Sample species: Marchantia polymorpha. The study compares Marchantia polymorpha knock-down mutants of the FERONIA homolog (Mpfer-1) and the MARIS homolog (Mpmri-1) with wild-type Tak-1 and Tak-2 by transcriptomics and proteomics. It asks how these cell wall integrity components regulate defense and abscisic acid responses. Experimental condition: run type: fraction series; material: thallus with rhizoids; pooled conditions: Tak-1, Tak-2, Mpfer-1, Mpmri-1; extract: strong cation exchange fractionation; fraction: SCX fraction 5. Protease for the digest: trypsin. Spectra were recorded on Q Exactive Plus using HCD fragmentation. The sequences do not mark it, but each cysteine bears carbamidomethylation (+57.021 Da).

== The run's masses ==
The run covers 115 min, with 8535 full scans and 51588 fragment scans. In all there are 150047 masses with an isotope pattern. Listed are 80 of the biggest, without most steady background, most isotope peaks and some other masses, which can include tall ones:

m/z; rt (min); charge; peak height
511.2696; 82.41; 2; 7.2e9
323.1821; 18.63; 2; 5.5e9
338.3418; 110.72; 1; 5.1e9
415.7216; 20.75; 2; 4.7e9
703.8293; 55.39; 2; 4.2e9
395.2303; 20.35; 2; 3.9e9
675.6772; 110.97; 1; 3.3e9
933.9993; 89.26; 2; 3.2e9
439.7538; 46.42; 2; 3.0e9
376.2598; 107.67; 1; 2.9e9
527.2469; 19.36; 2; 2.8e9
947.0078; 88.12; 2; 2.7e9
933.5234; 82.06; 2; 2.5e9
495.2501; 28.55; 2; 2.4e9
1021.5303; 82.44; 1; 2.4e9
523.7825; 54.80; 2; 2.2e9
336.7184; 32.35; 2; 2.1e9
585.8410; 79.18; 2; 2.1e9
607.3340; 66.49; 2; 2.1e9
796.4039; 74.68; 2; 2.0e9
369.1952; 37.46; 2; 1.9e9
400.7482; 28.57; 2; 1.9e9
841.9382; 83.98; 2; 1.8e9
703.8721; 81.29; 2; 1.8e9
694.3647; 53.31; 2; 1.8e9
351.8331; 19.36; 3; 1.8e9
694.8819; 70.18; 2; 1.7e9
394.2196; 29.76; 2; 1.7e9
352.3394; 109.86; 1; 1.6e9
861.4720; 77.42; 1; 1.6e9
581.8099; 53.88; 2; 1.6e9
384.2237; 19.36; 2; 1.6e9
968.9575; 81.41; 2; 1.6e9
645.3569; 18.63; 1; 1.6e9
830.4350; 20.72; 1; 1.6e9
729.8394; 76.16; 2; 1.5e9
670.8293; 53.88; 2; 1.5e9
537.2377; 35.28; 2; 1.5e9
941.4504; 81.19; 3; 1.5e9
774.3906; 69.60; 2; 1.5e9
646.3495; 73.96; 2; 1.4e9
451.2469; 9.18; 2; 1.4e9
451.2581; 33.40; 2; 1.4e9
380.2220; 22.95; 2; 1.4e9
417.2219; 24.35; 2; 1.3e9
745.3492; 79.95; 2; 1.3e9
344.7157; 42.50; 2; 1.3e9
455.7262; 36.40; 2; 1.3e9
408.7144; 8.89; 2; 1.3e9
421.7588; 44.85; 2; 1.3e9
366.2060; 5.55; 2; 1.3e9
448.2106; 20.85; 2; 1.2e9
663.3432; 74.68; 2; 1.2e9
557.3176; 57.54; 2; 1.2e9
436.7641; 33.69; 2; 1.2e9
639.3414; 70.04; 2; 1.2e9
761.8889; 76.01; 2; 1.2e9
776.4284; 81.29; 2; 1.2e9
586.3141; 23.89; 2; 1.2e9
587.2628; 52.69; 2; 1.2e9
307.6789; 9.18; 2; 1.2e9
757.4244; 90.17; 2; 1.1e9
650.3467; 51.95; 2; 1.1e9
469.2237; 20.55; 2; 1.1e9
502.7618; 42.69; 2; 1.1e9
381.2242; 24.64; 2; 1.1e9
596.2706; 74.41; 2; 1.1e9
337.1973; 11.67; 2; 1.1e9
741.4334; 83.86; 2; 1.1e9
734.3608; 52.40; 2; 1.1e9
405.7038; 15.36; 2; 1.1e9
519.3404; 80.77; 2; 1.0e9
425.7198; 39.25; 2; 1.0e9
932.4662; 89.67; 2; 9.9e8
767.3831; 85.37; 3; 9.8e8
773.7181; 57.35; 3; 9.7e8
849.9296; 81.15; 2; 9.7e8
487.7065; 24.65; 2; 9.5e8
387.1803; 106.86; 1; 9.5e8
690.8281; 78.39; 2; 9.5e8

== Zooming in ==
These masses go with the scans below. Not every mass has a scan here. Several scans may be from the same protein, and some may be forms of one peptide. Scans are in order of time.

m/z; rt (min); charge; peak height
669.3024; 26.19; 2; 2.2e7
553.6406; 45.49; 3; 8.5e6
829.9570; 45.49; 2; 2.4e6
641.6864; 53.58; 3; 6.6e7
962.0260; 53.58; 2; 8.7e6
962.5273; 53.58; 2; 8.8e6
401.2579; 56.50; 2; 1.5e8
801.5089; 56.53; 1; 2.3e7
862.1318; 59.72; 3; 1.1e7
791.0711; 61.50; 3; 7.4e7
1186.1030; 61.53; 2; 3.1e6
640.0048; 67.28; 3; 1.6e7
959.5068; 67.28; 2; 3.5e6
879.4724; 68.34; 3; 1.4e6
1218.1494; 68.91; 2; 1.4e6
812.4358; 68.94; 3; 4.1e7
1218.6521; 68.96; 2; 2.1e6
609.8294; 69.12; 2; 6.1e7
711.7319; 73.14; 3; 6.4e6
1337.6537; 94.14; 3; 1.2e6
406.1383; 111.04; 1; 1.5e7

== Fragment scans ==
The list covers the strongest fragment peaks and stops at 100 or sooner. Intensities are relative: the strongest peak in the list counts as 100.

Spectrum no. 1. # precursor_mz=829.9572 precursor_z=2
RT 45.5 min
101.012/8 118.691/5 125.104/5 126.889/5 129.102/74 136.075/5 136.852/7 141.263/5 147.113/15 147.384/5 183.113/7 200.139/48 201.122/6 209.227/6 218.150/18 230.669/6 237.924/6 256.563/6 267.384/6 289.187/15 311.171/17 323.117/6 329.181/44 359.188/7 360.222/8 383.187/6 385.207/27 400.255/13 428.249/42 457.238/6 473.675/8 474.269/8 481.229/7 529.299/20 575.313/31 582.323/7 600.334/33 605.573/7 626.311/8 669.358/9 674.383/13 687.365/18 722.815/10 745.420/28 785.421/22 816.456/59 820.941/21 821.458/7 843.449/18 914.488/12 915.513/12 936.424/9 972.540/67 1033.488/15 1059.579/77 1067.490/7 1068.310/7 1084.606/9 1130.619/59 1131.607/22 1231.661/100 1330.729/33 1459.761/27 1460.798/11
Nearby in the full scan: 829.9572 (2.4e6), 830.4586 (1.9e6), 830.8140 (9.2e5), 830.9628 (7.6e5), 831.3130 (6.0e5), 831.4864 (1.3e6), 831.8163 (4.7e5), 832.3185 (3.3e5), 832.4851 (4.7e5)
What each peak is:
147.113 → y(1) +K
218.150 → y(2) +A
289.187 → y(3) +A
360.222 → y(4) +A
474.269 → y(5) +N
575.313 → y(6) +T
674.383 → y(7) +V
745.420 → y(8) +A
816.456 → y(9) +A
972.540 → y(11) +GV
1059.579 → y(12) +S
1130.619 → y(13) +A
1231.661 → y(14) +T
1330.729 → y(15) +V
1459.761 → y(16) +E
200.139 → b(2) +AK
329.181 → b(3) +E
428.249 → b(4) +V
529.299 → b(5) +T
600.334 → b(6) +A
687.365 → b(7) +S
843.449 → b(9) +GV
914.488 → b(10) +A
1084.606 → b(12) +AV
129.102 → y(1)-H2O
201.122 → y(2)-NH3
457.238 → y(5)-NH3
183.113 → b(2)-NH3
311.171 → b(3)-H2O
582.323 → b(6)-H2O
669.358 → b(7)-H2O
400.255 → a(4)
820.941 → prec-H2O++
Possible peptides:
- AKEVTASGVAAVTNAAAK (confidence 0.99)
From: CRAL-TRIO domain-containing protein (AXG93_725s1190, A0A176WE05)

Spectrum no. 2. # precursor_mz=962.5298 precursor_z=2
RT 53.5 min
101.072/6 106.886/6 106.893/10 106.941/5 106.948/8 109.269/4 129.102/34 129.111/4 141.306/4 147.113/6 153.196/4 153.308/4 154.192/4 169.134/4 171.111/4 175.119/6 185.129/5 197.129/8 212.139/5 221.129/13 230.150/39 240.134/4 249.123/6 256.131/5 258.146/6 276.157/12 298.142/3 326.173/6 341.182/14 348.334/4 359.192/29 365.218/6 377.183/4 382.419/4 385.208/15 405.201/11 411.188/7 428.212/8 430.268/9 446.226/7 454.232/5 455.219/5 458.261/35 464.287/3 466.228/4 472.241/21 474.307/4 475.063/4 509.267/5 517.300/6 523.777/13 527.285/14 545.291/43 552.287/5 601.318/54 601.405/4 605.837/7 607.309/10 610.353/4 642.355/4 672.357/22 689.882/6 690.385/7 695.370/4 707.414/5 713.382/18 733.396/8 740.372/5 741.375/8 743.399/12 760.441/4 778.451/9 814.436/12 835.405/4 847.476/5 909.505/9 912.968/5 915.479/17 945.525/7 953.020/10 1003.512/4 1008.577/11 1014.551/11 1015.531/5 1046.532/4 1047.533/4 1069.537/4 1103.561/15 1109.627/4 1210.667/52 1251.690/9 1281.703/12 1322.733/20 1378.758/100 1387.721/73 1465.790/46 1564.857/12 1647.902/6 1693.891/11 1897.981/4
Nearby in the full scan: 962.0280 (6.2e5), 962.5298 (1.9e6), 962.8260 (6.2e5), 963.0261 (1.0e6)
What each peak is:
147.113 → y(1) +K
276.157 → y(2) +E
405.201 → y(3) +E
601.318 → y(5) +PV
672.357 → y(6) +A
743.399 → y(7) +A
814.436 → y(8) +A
915.479 → y(9) +T
1014.551 → y(10) +V
1210.667 → y(12) +PV
605.837 → y(12)++
1281.703 → y(13) +A
1378.758 → y(14) +P
689.882 → y(14)++
1465.790 → y(15) +S
733.396 → y(15)++
1564.857 → y(16) +V
1693.891 → y(17) +E
230.150 → b(2) +TK
359.192 → b(3) +E
458.261 → b(4) +V
545.291 → b(5) +S
713.382 → b(7) +PA
909.505 → b(9) +PV
1008.577 → b(10) +V
1109.627 → b(11) +T
1251.690 → b(13) +AA
1322.733 → b(14) +A
1647.902 → b(17) +PVE
129.102 → y(1)-H2O
258.146 → y(2)-H2O
212.139 → b(2)-H2O
341.182 → b(3)-H2O
527.285 → b(5)-H2O
695.370 → b(7)-H2O
430.268 → a(4)
517.300 → a(5)
953.020 → prec-H2O++
169.134 → PV-CO internal
197.129 → PV internal
240.134 → AAP internal
256.131 → SPA internal
326.173 → PVE internal
365.218 → PAPV internal
464.287 → PAPVV internal
690.385 → y(14)++ isotope
Possible peptides:
- TKEVSPAPVVTAAAPVEEK at M+1 (confidence 0.99)
From: CRAL-TRIO domain-containing protein (AXG93_725s1190, A0A176WE05)

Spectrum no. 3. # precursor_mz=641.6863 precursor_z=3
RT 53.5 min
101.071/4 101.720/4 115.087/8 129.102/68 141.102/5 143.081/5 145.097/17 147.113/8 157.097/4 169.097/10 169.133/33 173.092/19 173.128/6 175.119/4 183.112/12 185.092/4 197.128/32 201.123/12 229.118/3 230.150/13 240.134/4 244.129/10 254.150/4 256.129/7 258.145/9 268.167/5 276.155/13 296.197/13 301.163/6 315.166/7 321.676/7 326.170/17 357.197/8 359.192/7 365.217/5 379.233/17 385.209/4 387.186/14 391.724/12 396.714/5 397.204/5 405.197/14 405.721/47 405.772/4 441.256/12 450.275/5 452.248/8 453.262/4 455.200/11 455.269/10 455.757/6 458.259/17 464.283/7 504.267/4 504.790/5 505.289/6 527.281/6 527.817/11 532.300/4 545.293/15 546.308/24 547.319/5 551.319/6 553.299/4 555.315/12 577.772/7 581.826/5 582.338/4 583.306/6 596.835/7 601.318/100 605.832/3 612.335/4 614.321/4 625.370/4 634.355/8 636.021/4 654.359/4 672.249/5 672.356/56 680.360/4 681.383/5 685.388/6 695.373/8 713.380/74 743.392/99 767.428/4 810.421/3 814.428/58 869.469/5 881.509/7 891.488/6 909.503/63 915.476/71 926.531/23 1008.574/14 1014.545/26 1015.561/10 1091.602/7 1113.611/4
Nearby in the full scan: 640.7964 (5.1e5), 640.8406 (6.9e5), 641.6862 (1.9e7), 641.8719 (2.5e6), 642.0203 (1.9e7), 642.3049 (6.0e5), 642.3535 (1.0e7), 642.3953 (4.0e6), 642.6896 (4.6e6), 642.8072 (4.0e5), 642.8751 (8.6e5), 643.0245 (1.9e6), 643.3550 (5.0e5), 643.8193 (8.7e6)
What each peak is:
147.113 → y(1) +K
276.155 → y(2) +E
405.197 → y(3) +E
504.267 → y(4) +V
601.318 → y(5) +P
301.163 → y(5)++
672.356 → y(6) +A
743.392 → y(7) +A
814.428 → y(8) +A
915.476 → y(9) +T
1014.545 → y(10) +V
1113.611 → y(11) +V
605.832 → y(12)++ +P
230.150 → b(2) +TK
359.192 → b(3) +E
458.259 → b(4) +V
545.293 → b(5) +S
321.676 → b(6)++ +P
713.380 → b(7) +A
357.197 → b(7)++
405.721 → b(8)++ +P
909.503 → b(9) +V
1008.574 → b(10) +V
504.790 → b(10)++
555.315 → b(11)++ +T
129.102 → y(1)-H2O
258.145 → y(2)-H2O
387.186 → y(3)-H2O
583.306 → y(5)-H2O
596.835 → y(12)-H2O++
527.281 → b(5)-H2O
695.373 → b(7)-H2O
396.714 → b(8)-H2O++
397.204 → b(8)-NH3++
891.488 → b(9)-H2O
1091.602 → b(11)-H2O
546.308 → b(11)-H2O++
581.826 → b(12)-H2O++
685.388 → a(7)
881.509 → a(9)
115.087 → AA-CO internal
141.102 → PA-CO internal
143.081 → AA internal
145.097 → TA-CO internal
157.097 → SP-CO internal
169.097 → PA internal
169.133 → PV-CO internal
173.092 → TA internal
173.128 → VT-CO internal
183.112 → VT-H2O internal
185.092 → SP internal
197.128 → PV internal
201.123 → VT internal
229.118 → EV internal
240.134 → AAP internal
244.129 → TAA internal
256.129 → SPA internal
268.167 → APV internal
296.197 → PVV internal
315.166 → TAAA internal
326.170 → PVE internal
365.217 → PAPV internal
464.283 → PAPVV internal
505.289 → b(10)++ isotope
Possible peptides:
- TKEVSPAPVVTAAAPVEEK (confidence 0.99)
From: CRAL-TRIO domain-containing protein (AXG93_725s1190, A0A176WE05)

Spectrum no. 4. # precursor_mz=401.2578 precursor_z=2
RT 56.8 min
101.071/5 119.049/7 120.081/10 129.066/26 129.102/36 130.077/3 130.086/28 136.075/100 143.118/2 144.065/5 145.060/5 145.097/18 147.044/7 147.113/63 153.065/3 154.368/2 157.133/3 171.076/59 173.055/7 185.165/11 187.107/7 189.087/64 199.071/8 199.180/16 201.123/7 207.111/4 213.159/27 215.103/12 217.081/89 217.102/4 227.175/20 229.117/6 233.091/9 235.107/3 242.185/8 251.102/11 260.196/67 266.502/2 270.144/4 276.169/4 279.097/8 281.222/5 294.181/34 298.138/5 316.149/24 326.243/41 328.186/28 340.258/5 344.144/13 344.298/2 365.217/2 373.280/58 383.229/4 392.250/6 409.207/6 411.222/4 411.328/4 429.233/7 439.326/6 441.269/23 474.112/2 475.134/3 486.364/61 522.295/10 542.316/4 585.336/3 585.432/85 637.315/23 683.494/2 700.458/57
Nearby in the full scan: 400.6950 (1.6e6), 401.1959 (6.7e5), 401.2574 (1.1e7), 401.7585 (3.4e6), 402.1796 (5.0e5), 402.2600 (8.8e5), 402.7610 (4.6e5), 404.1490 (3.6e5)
What each peak is:
147.113 → y(1) +K
260.196 → y(2) +L
373.280 → y(3) +L
486.364 → y(4) +I
585.432 → y(5) +V
700.458 → y(6) +D
217.081 → b(2) +TD
316.149 → b(3) +V
429.233 → b(4) +I
542.316 → b(5) +L
129.102 → y(1)-H2O
130.086 → y(1)-NH3
242.185 → y(2)-H2O
199.071 → b(2)-H2O
298.138 → b(3)-H2O
411.222 → b(4)-H2O
189.087 → a(2)
392.250 → prec-H2O++
185.165 → VI-CO internal
187.107 → DV-CO internal
199.180 → IL-CO internal
213.159 → VI internal
215.103 → DV internal
227.175 → IL internal
326.243 → VIL internal
328.186 → DVI internal
340.258 → ILL internal
439.326 → VILL internal
441.269 → DVIL internal
Possible peptides:
- TDVILLK (confidence 0.99)
From: CRAL-TRIO domain-containing protein (AXG93_725s1190, A0A176WE05)

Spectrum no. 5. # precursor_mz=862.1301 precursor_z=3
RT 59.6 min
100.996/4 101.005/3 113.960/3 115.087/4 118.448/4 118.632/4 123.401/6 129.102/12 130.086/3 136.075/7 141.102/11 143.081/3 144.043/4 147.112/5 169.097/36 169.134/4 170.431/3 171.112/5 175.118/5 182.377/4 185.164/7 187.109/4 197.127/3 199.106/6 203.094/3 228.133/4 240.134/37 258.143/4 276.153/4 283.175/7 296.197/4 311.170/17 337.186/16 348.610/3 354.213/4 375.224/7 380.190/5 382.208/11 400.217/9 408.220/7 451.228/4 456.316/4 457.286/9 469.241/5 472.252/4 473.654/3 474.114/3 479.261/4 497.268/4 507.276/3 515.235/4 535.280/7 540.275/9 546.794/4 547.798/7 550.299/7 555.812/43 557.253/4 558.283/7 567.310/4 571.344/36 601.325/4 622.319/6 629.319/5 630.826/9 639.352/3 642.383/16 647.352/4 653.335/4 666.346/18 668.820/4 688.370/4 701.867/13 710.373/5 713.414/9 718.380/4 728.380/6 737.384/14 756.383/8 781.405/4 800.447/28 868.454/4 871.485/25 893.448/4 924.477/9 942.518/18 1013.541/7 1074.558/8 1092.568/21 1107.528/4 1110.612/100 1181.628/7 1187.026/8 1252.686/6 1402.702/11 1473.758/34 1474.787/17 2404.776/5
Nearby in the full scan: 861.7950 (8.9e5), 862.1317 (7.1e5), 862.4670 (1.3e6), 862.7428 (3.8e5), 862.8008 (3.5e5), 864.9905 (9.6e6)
What each peak is:
147.112 → y(1) +K
276.153 → y(2) +E
375.224 → y(3) +V
571.344 → y(5) +PV
642.383 → y(6) +A
713.414 → y(7) +A
800.447 → y(8) +S
871.485 → y(9) +A
942.518 → y(10) +A
507.276 → y(11)++ +A
1110.612 → y(12) +P
555.812 → y(12)++
1252.686 → y(14) +AA
1013.541 → y(23)++
400.217 → b(4)
558.283 → b(6) +AS
756.383 → b(8) +PT
924.477 → b(10) +PA
1092.568 → b(12) +PA
546.794 → b(12)++
630.826 → b(14)++ +PA
666.346 → b(15)++ +A
701.867 → b(16)++ +A
1473.758 → b(17) +A
737.384 → b(17)++
129.102 → y(1)-H2O
130.086 → y(1)-NH3
258.143 → y(2)-H2O
1474.787 → y(17)-NH3
311.170 → b(3)-H2O
382.208 → b(4)-H2O
540.275 → b(6)-H2O
1074.558 → b(12)-H2O
622.319 → b(14)-NH3++
728.380 → b(17)-H2O++
115.087 → AA-CO internal
141.102 → PA-CO internal
143.081 → AA internal
169.097 → PA internal
169.134 → PV-CO internal
171.112 → PT-CO internal
197.127 → PV internal
199.106 → PT internal
240.134 → APA internal
296.197 → PVV internal
337.186 → PAPA internal
408.220 → PAPAA internal
469.241 → PAAASA internal
479.261 → PAPAAA internal
Possible peptides:
- AKEAASPTPAPAPAAAAPAAASAAPVVEK at M+1 (confidence 0.99)
From: CRAL-TRIO domain-containing protein (AXG93_725s1190, A0A176WE05)

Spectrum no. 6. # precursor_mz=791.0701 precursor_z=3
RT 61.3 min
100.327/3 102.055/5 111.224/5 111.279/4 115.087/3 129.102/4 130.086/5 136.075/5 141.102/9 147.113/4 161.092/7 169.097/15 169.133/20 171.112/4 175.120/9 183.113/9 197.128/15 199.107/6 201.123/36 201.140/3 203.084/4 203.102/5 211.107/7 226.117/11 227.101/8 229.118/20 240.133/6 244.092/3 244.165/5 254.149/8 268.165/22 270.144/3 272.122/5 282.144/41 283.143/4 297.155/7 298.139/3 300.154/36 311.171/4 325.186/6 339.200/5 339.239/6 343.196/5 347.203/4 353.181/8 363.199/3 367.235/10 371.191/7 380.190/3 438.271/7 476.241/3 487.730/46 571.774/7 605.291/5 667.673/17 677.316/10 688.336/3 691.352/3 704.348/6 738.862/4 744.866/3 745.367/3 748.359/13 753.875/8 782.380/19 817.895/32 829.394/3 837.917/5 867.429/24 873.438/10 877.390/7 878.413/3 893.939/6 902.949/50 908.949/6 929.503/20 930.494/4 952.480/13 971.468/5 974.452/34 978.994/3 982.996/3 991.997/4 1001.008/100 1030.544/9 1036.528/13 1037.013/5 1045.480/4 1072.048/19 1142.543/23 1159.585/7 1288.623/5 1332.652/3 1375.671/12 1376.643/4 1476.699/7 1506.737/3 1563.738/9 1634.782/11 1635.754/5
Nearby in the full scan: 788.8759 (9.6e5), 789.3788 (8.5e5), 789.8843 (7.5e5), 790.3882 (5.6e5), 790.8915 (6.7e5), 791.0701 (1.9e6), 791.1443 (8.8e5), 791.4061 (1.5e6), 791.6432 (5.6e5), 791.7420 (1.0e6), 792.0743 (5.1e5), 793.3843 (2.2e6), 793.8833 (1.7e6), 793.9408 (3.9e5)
What each peak is:
175.120 → y(1) +R
347.203 → y(3) +TA
476.241 → y(4) +E
605.291 → y(5) +E
704.348 → y(6) +V
929.503 → y(8) +PK
1030.544 → y(9) +T
1159.585 → y(10) +E
1288.623 → y(11) +E
1375.671 → y(12) +S
688.336 → y(12)++
1476.699 → y(13) +T
738.862 → y(13)++
1563.738 → y(14) +S
782.380 → y(14)++
1634.782 → y(15) +A
817.895 → y(15)++
867.429 → y(16)++ +V
902.949 → y(17)++ +A
952.480 → y(18)++ +V
1001.008 → y(19)++ +P
1036.528 → y(20)++ +A
691.352 → y(20)+++
1072.048 → y(21)++ +A
229.118 → b(2) +EV
300.154 → b(3) +A
371.191 → b(4) +A
893.939 → y(17)-H2O++
991.997 → y(19)-H2O++
211.107 → b(2)-H2O
282.144 → b(3)-H2O
353.181 → b(4)-H2O
102.055 → a(1)
201.123 → a(2)
343.196 → a(4)
141.102 → AP-CO internal
169.097 → AP internal
169.133 → PV-CO internal
171.112 → VA internal
197.128 → PV internal
199.107 → TP internal
240.133 → AAP internal
268.165 → APV internal
339.200 → VAAP internal
367.235 → PVAV internal
438.271 → PVAVA internal
Possible peptides:
- EVAAPVAVASTSEETPKVEETAR (confidence 0.99)
From: CRAL-TRIO domain-containing protein (AXG93_725s1190, A0A176WE05)

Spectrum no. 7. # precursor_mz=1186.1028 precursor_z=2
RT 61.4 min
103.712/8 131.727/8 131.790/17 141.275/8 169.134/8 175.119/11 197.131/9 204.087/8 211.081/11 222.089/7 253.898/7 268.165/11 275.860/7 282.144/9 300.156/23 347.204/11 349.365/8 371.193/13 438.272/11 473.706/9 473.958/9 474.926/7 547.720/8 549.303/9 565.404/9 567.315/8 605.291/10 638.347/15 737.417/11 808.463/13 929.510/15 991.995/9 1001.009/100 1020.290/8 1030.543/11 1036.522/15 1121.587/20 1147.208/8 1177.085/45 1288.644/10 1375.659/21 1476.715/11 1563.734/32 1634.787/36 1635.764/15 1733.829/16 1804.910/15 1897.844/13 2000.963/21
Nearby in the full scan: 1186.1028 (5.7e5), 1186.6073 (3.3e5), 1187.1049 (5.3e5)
The same neutral mass as scan 6, in a different charge state and at about the same time. Recurring here: that scan's y(9), y(11), y(12), y(13), y(14), y(15), y(19)++ and y(20)++.
What each peak is:
175.119 → y(1) +R
347.204 → y(3) +TA
605.291 → y(5) +EE
929.510 → y(8) +PKV
1030.543 → y(9) +T
1288.644 → y(11) +EE
1375.659 → y(12) +S
1476.715 → y(13) +T
1563.734 → y(14) +S
1634.787 → y(15) +A
1733.829 → y(16) +V
1804.910 → y(17) +A
1001.009 → y(19)++ +PV
1036.522 → y(20)++ +A
1121.587 → y(22)++ +VA
300.156 → b(3) +EVA
371.193 → b(4) +A
567.315 → b(6) +PV
638.347 → b(7) +A
737.417 → b(8) +V
808.463 → b(9) +A
991.995 → y(19)-H2O++
282.144 → b(3)-H2O
549.303 → b(6)-H2O
1177.085 → prec-H2O++
268.165 → APV internal
438.272 → PVAVA internal
Possible peptides:
- EVAAPVAVASTSEETPKVEETAR (confidence 0.99)
From: CRAL-TRIO domain-containing protein (AXG93_725s1190, A0A176WE05)

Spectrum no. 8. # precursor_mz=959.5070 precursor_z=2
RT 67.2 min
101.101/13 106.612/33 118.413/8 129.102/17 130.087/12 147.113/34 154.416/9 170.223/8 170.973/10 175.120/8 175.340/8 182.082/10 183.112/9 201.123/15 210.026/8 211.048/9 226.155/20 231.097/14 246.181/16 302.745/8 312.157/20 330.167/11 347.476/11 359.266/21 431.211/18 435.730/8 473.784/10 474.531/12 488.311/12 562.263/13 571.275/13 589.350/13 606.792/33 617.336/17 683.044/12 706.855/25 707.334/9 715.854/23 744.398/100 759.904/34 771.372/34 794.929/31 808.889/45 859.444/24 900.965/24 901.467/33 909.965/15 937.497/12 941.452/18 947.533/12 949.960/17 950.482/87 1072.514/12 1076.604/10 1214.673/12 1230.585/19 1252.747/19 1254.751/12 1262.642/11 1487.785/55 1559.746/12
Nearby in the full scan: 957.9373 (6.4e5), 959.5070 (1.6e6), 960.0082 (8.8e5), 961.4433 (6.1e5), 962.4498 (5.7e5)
What each peak is:
147.113 → y(1) +K
246.181 → y(2) +V
359.266 → y(3) +L
488.311 → y(4) +E
589.350 → y(5) +T
947.533 → y(9)
1076.604 → y(10) +E
1262.642 → y(12) +DA
1487.785 → y(14) +PK
744.398 → y(14)++
794.929 → y(15)++ +T
859.444 → y(16)++ +E
909.965 → y(17)++ +T
201.123 → b(2) +VT
330.167 → b(3) +E
431.211 → b(4) +T
1072.514 → b(10)
1230.585 → b(12) +SA
715.854 → b(14)++ +VT
1559.746 → b(15) +E
129.102 → y(1)-H2O
130.087 → y(1)-NH3
900.965 → y(17)-H2O++
901.467 → y(17)-NH3++
183.112 → b(2)-H2O
312.157 → b(3)-H2O
571.275 → b(11)-H2O++
606.792 → b(12)-H2O++
706.855 → b(14)-H2O++
707.334 → b(14)-NH3++
771.372 → b(15)-H2O++
950.482 → prec-H2O++
226.155 → PK internal
231.097 → TE internal
Possible peptides:
- VTETPKDAETSAVTELVK (confidence 0.99)
From: CRAL-TRIO domain-containing protein (AXG93_725s1190, A0A176WE05)

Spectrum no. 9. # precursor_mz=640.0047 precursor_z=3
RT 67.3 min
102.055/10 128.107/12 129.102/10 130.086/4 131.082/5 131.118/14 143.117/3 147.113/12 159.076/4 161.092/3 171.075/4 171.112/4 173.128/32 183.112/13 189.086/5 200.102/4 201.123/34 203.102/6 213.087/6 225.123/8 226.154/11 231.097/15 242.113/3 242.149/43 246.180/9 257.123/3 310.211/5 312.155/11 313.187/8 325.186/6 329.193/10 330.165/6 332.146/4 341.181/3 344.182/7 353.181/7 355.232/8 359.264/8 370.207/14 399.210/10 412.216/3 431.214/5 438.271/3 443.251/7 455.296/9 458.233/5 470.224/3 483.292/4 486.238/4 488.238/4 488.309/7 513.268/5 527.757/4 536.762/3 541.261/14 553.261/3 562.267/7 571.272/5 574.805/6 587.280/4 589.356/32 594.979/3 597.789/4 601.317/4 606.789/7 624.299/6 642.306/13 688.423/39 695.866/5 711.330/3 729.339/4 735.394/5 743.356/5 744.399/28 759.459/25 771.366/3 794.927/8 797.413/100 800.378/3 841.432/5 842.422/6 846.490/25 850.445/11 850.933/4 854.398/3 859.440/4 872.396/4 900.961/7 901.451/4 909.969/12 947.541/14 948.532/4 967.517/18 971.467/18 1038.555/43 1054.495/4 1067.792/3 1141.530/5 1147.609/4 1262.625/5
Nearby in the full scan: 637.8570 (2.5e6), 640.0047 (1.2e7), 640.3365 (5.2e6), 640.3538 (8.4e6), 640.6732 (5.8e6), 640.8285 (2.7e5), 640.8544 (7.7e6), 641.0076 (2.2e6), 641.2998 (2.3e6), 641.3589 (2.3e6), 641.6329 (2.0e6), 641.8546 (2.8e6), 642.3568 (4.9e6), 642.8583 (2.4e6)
Same neutral mass as scan 8, in a different charge state and at about the same time. Shared peaks include scan 8's y(3), y(4), y(5), y(9), y(14)++, y(15)++, y(16)++ and y(17)++.
What each peak is:
147.113 → y(1) +K
246.180 → y(2) +V
359.264 → y(3) +L
488.309 → y(4) +E
589.356 → y(5) +T
688.423 → y(6) +V
759.459 → y(7) +A
846.490 → y(8) +S
947.541 → y(9) +T
1147.609 → y(11) +AE
695.866 → y(13)++ +KD
744.399 → y(14)++ +P
794.927 → y(15)++ +T
859.440 → y(16)++ +E
909.969 → y(17)++ +T
201.123 → b(2) +VT
330.165 → b(3) +E
431.214 → b(4) +T
842.422 → b(8)
971.467 → b(9) +E
486.238 → b(9)++
536.762 → b(10)++ +T
129.102 → y(1)-H2O
130.086 → y(1)-NH3
735.394 → y(14)-H2O++
850.445 → y(16)-H2O++
850.933 → y(16)-NH3++
900.961 → y(17)-H2O++
901.451 → y(17)-NH3++
183.112 → b(2)-H2O
312.155 → b(3)-H2O
1054.495 → b(10)-H2O
527.757 → b(10)-H2O++
1141.530 → b(11)-H2O
571.272 → b(11)-H2O++
606.789 → b(12)-H2O++
771.366 → b(15)-H2O++
173.128 → a(2)
131.082 → SA-CO internal
143.117 → AV-CO internal
159.076 → SA internal
161.092 → TS-CO internal
171.075 → TS-H2O internal
171.112 → AV internal
189.086 → TS internal
203.102 → TE-CO internal
213.087 → TE-H2O internal
226.154 → PK internal
231.097 → TE internal
332.146 → TET internal
341.181 → PKD internal
344.182 → TEL internal
412.216 → PKDA internal
443.251 → VTEL internal
541.261 → PKDAE internal
642.306 → PKDAET internal
102.055 → immonium E
Possible peptides:
- VTETPKDAETSAVTELVK (confidence 0.99)
From: CRAL-TRIO domain-containing protein (AXG93_725s1190, A0A176WE05)
Another precursor seems to contribute: LQAGLPLEEPGR/2 at m/z 640.35, with b(2) 242.149, b(3) 313.187, y(3) 329.193, b(4) 370.207, y(4) 458.233, b(5) 483.292, y(5) 587.280, y(7) 797.413, y(9) 967.517, y(10) 1038.555

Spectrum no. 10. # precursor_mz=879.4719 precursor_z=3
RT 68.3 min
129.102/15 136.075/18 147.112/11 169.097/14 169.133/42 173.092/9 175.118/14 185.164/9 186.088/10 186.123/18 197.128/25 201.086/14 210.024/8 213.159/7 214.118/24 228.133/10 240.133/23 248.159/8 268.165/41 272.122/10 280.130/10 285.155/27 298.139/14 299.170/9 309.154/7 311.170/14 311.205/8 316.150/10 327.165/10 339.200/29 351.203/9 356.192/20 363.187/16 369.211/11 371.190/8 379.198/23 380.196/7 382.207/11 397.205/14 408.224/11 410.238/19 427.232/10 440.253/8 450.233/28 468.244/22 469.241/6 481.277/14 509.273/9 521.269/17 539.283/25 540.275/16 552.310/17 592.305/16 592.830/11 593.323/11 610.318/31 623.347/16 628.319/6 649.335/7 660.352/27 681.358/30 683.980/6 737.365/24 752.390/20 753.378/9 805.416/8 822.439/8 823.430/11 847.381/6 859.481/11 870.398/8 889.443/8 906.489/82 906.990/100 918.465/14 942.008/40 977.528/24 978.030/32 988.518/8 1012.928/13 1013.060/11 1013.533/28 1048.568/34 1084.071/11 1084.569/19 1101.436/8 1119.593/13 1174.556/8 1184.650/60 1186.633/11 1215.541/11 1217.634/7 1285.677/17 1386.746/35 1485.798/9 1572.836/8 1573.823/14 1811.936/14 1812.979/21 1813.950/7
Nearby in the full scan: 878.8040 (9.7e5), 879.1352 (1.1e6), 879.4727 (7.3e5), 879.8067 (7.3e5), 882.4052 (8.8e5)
What each peak is:
147.112 → y(1) +K
363.187 → y(3) +SE
660.352 → y(6) +PTV
859.481 → y(8) +AK
988.518 → y(9) +E
1184.650 → y(11) +PV
592.830 → y(11)++
1285.677 → y(12) +T
1386.746 → y(13) +T
1485.798 → y(14) +V
1572.836 → y(15) +S
822.439 → y(16)++ +A
906.489 → y(18)++ +PA
942.008 → y(19)++ +A
977.528 → y(20)++ +A
1013.060 → y(21)++ +A
1048.568 → y(22)++ +A
1084.071 → y(23)++ +A
1119.593 → y(24)++ +A
201.086 → b(2) +EA
298.139 → b(3) +P
397.205 → b(4) +V
468.244 → b(5) +A
539.283 → b(6) +A
610.318 → b(7) +A
681.358 → b(8) +A
752.390 → b(9) +A
823.430 → b(10) +A
129.102 → y(1)-H2O
280.130 → b(3)-H2O
379.198 → b(4)-H2O
450.233 → b(5)-H2O
521.269 → b(6)-H2O
592.305 → b(7)-H2O
805.416 → b(10)-H2O
173.092 → a(2)
369.211 → a(4)
169.097 → AP internal
169.133 → PV-CO internal
197.128 → PV internal
214.118 → AAA internal
240.133 → AAP internal
268.165 → APV internal
285.155 → AAAA internal
311.170 → AAAP internal
316.150 → VSE internal
327.165 → PAAS internal
339.200 → APVA internal
410.238 → PVAAA internal
481.277 → PVAAAA internal
906.990 → y(18)++ isotope
978.030 → y(20)++ isotope
1084.569 → y(23)++ isotope
Possible peptides:
- EAPVAAAAAAPAASVTTPVEAKPTVSEK at M+2 (confidence 0.99)
From: CRAL-TRIO domain-containing protein (AXG93_725s1190, A0A176WE05)

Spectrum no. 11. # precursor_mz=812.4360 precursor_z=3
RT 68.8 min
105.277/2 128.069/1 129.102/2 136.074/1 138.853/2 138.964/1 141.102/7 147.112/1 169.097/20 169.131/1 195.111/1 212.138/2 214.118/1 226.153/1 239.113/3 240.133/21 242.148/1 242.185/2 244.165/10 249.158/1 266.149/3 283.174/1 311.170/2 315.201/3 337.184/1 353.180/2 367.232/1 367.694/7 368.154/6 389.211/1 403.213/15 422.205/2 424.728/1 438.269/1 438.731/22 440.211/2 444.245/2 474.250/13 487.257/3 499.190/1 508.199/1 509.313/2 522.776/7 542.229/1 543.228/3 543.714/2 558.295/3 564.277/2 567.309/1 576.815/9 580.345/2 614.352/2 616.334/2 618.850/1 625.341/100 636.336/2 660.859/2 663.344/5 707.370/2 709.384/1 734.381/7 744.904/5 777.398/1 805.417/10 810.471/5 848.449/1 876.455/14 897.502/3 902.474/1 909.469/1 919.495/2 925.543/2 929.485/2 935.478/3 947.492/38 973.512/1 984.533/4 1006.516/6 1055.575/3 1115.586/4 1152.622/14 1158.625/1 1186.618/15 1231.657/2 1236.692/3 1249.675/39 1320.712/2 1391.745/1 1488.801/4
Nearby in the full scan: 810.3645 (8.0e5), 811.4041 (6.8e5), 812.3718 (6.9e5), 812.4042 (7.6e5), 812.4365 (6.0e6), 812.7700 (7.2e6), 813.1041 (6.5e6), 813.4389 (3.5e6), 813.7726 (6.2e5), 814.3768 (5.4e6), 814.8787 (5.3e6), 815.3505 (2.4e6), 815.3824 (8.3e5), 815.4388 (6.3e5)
What each peak is:
147.112 → y(1) +K
244.165 → y(2) +P
315.201 → y(3) +A
444.245 → y(4) +E
614.352 → y(6) +AV
810.471 → y(8) +PV
897.502 → y(9) +S
984.533 → y(10) +S
1055.575 → y(11) +A
1152.622 → y(12) +P
576.815 → y(12)++
1249.675 → y(13) +P
625.341 → y(13)++
1320.712 → y(14) +A
660.859 → y(14)++
1391.745 → y(15) +A
1488.801 → y(16) +P
744.904 → y(16)++
239.113 → b(2) +TH
368.154 → b(3) +E
564.277 → b(5) +PV
663.344 → b(6) +V
734.381 → b(7) +A
367.694 → b(7)++
805.417 → b(8) +A
403.213 → b(8)++
876.455 → b(9) +A
438.731 → b(9)++
947.492 → b(10) +A
474.250 → b(10)++
522.776 → b(11)++ +P
1115.586 → b(12) +A
558.295 → b(12)++
1186.618 → b(13) +A
129.102 → y(1)-H2O
226.153 → y(2)-H2O
1231.657 → y(13)-H2O
616.334 → y(13)-H2O++
1158.625 → y(25)-H2O++
929.485 → b(10)-H2O
902.474 → b(20)-H2O++
919.495 → a(10)
141.102 → AP-CO internal
169.097 → AP internal
195.111 → PP internal
214.118 → AAA internal
240.133 → AAP internal
242.148 → VAA internal
266.149 → APP internal
311.170 → AAAP internal
337.184 → PAAP internal
353.180 → PPAS internal
367.232 → PVVA internal
438.269 → PVVAA internal
440.211 → PPASS internal
567.309 → PVAVEA internal
Possible peptides:
- THEPVVAAAAPAAPPASSPVAVEAPK (confidence 0.99)
From: CRAL-TRIO domain-containing protein (AXG93_725s1190, A0A176WE05)

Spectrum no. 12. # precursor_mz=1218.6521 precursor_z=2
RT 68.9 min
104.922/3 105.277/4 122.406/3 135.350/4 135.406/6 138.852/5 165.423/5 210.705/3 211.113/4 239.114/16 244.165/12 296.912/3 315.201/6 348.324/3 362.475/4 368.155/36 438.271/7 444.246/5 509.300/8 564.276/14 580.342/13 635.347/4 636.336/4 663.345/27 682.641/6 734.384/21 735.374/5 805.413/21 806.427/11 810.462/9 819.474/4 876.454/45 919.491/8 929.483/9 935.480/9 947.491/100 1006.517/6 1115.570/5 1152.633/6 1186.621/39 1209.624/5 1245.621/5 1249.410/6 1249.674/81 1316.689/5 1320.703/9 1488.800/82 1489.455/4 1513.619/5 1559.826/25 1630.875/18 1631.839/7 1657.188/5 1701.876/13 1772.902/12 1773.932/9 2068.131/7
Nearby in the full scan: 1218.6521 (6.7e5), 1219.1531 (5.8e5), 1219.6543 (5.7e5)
What each peak is:
244.165 → y(2) +PK
315.201 → y(3) +A
444.246 → y(4) +E
810.462 → y(8)
1152.633 → y(12)
1249.674 → y(13) +P
1320.703 → y(14) +A
1488.800 → y(16) +PA
1559.826 → y(17) +A
1630.875 → y(18) +A
2068.131 → y(23)
239.114 → b(2) +TH
368.155 → b(3) +E
564.276 → b(5) +PV
663.345 → b(6) +V
734.384 → b(7) +A
805.413 → b(8) +A
876.454 → b(9) +A
947.491 → b(10) +A
1115.570 → b(12) +PA
1186.621 → b(13) +A
929.483 → b(10)-H2O
635.347 → a(6)
919.491 → a(10)
1209.624 → prec-NH3++
438.271 → PVVAA internal
Possible peptides:
- THEPVVAAAAPAAPPASSPVAVEAPK at M+1 (confidence 0.99)
From: CRAL-TRIO domain-containing protein (AXG93_725s1190, A0A176WE05)

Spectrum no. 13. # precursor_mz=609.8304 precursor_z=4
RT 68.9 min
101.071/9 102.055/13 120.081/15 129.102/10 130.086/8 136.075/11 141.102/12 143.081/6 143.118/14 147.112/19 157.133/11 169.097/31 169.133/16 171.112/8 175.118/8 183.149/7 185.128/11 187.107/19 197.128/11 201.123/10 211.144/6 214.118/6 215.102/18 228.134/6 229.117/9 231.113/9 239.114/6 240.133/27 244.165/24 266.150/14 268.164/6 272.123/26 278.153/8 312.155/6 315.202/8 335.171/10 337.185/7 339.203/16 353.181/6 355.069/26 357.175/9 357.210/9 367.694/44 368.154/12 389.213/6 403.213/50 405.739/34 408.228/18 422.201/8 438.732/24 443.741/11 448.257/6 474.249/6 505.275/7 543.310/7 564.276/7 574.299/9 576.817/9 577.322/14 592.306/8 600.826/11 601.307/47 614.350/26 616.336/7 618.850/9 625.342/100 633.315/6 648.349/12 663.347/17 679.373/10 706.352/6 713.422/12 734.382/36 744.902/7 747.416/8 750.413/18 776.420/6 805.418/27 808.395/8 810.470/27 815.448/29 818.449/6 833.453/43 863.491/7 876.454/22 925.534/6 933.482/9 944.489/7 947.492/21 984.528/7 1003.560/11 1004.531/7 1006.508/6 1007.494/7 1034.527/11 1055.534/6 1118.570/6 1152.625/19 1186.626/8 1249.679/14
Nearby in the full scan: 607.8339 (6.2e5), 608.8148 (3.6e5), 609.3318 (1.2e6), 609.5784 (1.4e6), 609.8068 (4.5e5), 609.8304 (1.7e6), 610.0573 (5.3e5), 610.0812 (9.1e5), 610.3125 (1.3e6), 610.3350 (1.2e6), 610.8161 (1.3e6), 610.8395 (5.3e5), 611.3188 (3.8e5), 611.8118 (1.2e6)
What each peak is:
147.112 → y(1) +K
244.165 → y(2) +P
315.202 → y(3) +A
543.310 → y(5) +VE
614.350 → y(6) +A
713.422 → y(7) +V
357.210 → y(7)++
810.470 → y(8) +P
405.739 → y(8)++
984.528 → y(10) +SS
1152.625 → y(12) +PA
576.817 → y(12)++
1249.679 → y(13) +P
625.342 → y(13)++
744.902 → y(16)++ +PAA
239.114 → b(2) +TH
368.154 → b(3) +E
564.276 → b(5) +PV
663.347 → b(6) +V
734.382 → b(7) +A
367.694 → b(7)++
805.418 → b(8) +A
403.213 → b(8)++
876.454 → b(9) +A
438.732 → b(9)++
947.492 → b(10) +A
474.249 → b(10)++
1186.626 → b(13) +PAA
129.102 → y(1)-H2O
130.086 → y(1)-NH3
616.336 → y(13)-H2O++
141.102 → AP-CO internal
143.081 → AA internal
143.118 → VA-CO internal
169.097 → AP internal
169.133 → PV-CO internal
171.112 → VA internal
197.128 → PV internal
201.123 → VE-CO internal
214.118 → AAA internal
229.117 → VE internal
240.133 → AAP internal
266.150 → APP internal
268.164 → PVA internal
272.123 → SSP internal
337.185 → PAAP internal
353.181 → PPAS internal
505.275 → PAAPPA internal
102.055 → immonium E
577.322 → y(12)++ isotope
Possible peptides:
- THEPVVAAAAPAAPPASSPVAVEAPK at M+1 (confidence 0.99)
From: CRAL-TRIO domain-containing protein (AXG93_725s1190, A0A176WE05)

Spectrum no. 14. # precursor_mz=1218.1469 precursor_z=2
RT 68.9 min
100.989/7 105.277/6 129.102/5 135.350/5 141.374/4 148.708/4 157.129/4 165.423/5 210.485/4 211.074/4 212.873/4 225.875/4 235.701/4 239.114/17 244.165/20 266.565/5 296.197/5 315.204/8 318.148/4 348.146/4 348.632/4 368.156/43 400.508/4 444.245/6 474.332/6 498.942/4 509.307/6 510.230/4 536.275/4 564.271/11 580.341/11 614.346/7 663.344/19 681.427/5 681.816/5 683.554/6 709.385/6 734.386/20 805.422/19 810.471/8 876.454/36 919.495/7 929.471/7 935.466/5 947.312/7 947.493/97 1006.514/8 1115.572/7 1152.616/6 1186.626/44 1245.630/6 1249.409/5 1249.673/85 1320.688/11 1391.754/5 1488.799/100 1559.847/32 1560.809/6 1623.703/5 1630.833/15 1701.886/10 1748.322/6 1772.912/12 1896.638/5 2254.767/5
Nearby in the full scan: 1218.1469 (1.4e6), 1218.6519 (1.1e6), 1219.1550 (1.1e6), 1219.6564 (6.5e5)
The same neutral mass as scan 11, at another charge and at about the same time. The peaks in common include that scan's y(3), y(4), y(6), y(8), y(12), y(13), y(15) and y(16).
What each peak is:
244.165 → y(2) +PK
315.204 → y(3) +A
444.245 → y(4) +E
614.346 → y(6) +AV
810.471 → y(8) +PV
1152.616 → y(12)
1249.673 → y(13) +P
1391.754 → y(15) +AA
1488.799 → y(16) +P
1559.847 → y(17) +A
1701.886 → y(19) +AA
239.114 → b(2) +TH
368.156 → b(3) +E
564.271 → b(5) +PV
663.344 → b(6) +V
734.386 → b(7) +A
805.422 → b(8) +A
876.454 → b(9) +A
947.493 → b(10) +A
1115.572 → b(12) +PA
1186.626 → b(13) +A
129.102 → y(1)-H2O
929.471 → b(10)-H2O
919.495 → a(10)
296.197 → PVV internal
509.307 → PVVAAA internal
Possible peptides:
- THEPVVAAAAPAAPPASSPVAVEAPK (confidence 0.99)
From: CRAL-TRIO domain-containing protein (AXG93_725s1190, A0A176WE05)

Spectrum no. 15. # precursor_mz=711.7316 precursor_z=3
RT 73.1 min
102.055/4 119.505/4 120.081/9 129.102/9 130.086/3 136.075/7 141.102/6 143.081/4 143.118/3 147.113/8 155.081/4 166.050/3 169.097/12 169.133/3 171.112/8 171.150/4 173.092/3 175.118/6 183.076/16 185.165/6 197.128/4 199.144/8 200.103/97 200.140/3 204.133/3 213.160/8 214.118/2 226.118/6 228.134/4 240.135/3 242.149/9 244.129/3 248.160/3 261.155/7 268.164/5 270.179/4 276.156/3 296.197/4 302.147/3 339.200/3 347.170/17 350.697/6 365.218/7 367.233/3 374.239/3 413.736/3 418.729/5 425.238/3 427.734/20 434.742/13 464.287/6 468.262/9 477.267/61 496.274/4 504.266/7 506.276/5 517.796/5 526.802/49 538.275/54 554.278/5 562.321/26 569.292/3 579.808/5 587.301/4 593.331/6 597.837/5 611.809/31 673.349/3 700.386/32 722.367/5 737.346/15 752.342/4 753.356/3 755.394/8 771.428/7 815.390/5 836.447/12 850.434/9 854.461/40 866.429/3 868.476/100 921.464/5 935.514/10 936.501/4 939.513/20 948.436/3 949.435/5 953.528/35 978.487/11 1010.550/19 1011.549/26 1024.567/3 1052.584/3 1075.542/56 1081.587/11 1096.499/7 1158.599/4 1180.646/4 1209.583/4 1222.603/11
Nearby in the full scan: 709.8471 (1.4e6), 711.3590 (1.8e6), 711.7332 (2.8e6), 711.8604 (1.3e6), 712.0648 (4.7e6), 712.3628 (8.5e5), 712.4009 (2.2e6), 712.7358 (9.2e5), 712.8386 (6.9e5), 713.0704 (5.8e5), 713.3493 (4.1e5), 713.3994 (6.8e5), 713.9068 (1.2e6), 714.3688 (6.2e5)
What each peak is:
147.113 → y(1) +K
276.156 → y(2) +E
504.266 → y(4) +VE
700.386 → y(6) +PV
350.697 → y(6)++
771.428 → y(7) +A
868.476 → y(8) +P
434.742 → y(8)++
939.513 → y(9) +A
1010.550 → y(10) +A
1081.587 → y(11) +A
1180.646 → y(12) +V
587.301 → b(5)
755.394 → b(7) +PA
854.461 → b(8) +V
427.734 → b(8)++
953.528 → b(9) +V
477.267 → b(9)++
526.802 → b(10)++ +V
562.321 → b(11)++ +A
597.837 → b(12)++ +A
129.102 → y(1)-H2O
130.086 → y(1)-NH3
569.292 → b(5)-H2O
836.447 → b(8)-H2O
418.729 → b(8)-H2O++
935.514 → b(9)-H2O
936.501 → b(9)-NH3
468.262 → b(9)-H2O++
517.796 → b(10)-H2O++
102.055 → a(1)
141.102 → PA-CO internal
143.081 → AA internal
143.118 → AV-CO internal
169.097 → PA internal
169.133 → PV-CO internal
171.112 → AV internal
171.150 → VV-CO internal
197.128 → PV internal
199.144 → VV internal
214.118 → AAA internal
240.135 → AAP internal
242.149 → VAA internal
268.164 → PAV internal
270.179 → AVV internal
296.197 → PVV internal
365.218 → PAPV internal
367.233 → PAVV internal
425.238 → PVVE internal
464.287 → PAPVV internal
554.278 → PVVEE internal
593.331 → PAPVVE internal
Possible peptides:
- ETKVEPAVVVAAAPAPVVEEK (confidence 0.99)
From: CRAL-TRIO domain-containing protein (AXG93_725s1190, A0A176WE05)
Another precursor seems to contribute: AQFPGAISM[Oxidation]EIGGK/2 at m/z 711.36, with b(2) 200.103, y(2) 204.133, y(3) 261.155, b(3) 347.170, y(4) 374.239, y(7) 737.346, y(8) 850.434, y(9) 921.464, y(10) 978.487, y(11) 1075.542

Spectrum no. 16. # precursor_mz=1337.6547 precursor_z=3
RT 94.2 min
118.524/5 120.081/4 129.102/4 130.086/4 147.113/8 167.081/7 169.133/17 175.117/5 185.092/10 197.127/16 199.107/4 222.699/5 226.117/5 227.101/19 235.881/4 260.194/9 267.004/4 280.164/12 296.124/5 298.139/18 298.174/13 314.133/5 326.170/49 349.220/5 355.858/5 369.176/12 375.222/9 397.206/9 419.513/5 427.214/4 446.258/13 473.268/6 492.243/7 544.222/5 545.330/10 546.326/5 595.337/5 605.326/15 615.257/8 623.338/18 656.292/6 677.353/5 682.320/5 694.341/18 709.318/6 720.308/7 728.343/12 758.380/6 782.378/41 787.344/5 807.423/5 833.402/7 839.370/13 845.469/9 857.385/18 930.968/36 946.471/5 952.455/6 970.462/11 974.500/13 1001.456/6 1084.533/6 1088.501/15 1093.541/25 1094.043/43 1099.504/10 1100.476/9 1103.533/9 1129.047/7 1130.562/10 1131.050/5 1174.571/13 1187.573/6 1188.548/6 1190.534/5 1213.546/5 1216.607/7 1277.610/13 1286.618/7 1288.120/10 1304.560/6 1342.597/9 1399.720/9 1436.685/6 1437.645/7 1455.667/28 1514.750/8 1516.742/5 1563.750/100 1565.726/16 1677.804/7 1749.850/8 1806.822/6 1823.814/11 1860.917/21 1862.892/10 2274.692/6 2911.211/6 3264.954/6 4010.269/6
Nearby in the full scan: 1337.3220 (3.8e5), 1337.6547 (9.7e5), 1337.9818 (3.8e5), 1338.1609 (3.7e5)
What each peak is:
147.113 → y(1) +K
260.194 → y(2) +L
375.222 → y(3) +D
446.258 → y(4) +A
545.330 → y(5) +V
845.469 → y(8) +SNV
974.500 → y(9) +E
1103.533 → y(10) +E
1174.571 → y(11) +A
1563.750 → y(14) +PEY
782.378 → y(14)++
1860.917 → y(17) +PSI
930.968 → y(17)++
1093.541 → y(20)++ +PVE
1129.047 → y(21)++ +A
1277.610 → y(24)++ +PEA
427.214 → b(4)
857.385 → b(8)
970.462 → b(9) +L
1099.504 → b(10) +E
1342.597 → b(12) +QD
1455.667 → b(13) +L
1823.814 → b(17)
129.102 → y(1)-H2O
130.086 → y(1)-NH3
1084.533 → y(20)-H2O++
839.370 → b(8)-H2O
952.455 → b(9)-H2O
1437.645 → b(13)-H2O
1806.822 → b(17)-NH3
280.164 → LPS-H2O internal
296.124 → PSE-H2O internal
298.139 → PEA internal
298.174 → LPS internal
314.133 → PSE internal
326.170 → DLP internal
369.176 → PEAA internal
397.206 → APVE internal
544.222 → PSETE internal
615.257 → PSETEA internal
623.338 → PVEPSI internal
1094.043 → y(20)++ isotope
Possible peptides:
- ELPSETEALEQDLPEAAPVEPSIPEYAEESNVVADLK at M+2 (confidence 0.90)
From: CRAL-TRIO domain-containing protein (AXG93_725s1190, A0A176WE05)

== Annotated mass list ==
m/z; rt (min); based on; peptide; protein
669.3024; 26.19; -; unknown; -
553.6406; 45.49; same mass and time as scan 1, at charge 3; AKEVTASGVAAVTNAAAK; CRAL-TRIO domain-containing protein (A0A176WE05)
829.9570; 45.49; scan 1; AKEVTASGVAAVTNAAAK; CRAL-TRIO domain-containing protein (A0A176WE05)
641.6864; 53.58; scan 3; TKEVSPAPVVTAAAPVEEK; CRAL-TRIO domain-containing protein (A0A176WE05)
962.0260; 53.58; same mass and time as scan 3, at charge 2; TKEVSPAPVVTAAAPVEEK; CRAL-TRIO domain-containing protein (A0A176WE05)
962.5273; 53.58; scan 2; TKEVSPAPVVTAAAPVEEK at M+1; CRAL-TRIO domain-containing protein (A0A176WE05)
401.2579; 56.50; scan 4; TDVILLK; CRAL-TRIO domain-containing protein (A0A176WE05)
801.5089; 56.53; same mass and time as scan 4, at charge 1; TDVILLK; CRAL-TRIO domain-containing protein (A0A176WE05)
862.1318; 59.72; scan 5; AKEAASPTPAPAPAAAAPAAASAAPVVEK at M+1; CRAL-TRIO domain-containing protein (A0A176WE05)
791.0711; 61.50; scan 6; EVAAPVAVASTSEETPKVEETAR; CRAL-TRIO domain-containing protein (A0A176WE05)
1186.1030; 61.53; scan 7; EVAAPVAVASTSEETPKVEETAR; CRAL-TRIO domain-containing protein (A0A176WE05)
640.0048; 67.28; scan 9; VTETPKDAETSAVTELVK; CRAL-TRIO domain-containing protein (A0A176WE05)
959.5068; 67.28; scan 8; VTETPKDAETSAVTELVK; CRAL-TRIO domain-containing protein (A0A176WE05)
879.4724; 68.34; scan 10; EAPVAAAAAAPAASVTTPVEAKPTVSEK at M+2; CRAL-TRIO domain-containing protein (A0A176WE05)
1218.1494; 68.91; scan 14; THEPVVAAAAPAAPPASSPVAVEAPK; CRAL-TRIO domain-containing protein (A0A176WE05)
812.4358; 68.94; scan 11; THEPVVAAAAPAAPPASSPVAVEAPK; CRAL-TRIO domain-containing protein (A0A176WE05)
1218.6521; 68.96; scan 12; THEPVVAAAAPAAPPASSPVAVEAPK at M+1; CRAL-TRIO domain-containing protein (A0A176WE05)
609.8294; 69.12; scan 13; THEPVVAAAAPAAPPASSPVAVEAPK at M+1; CRAL-TRIO domain-containing protein (A0A176WE05)
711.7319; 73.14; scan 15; ETKVEPAVVVAAAPAPVVEEK; CRAL-TRIO domain-containing protein (A0A176WE05)
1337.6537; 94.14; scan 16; ELPSETEALEQDLPEAAPVEPSIPEYAEESNVVADLK at M+2; CRAL-TRIO domain-containing protein (A0A176WE05)
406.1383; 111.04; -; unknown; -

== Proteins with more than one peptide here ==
- Scans 1, 2, 3, 4, 5, 6, 7, 8, 9, 10, 11, 12, 13, 14, 15 and 16: 10 peptides of CRAL-TRIO domain-containing protein (AXG93_725s1190, A0A176WE05). These scans cover residues 22-47, 90-149, 178-195, 232-250, 257-284, 307-324, 329-378 and 444-450 of its 769 residues.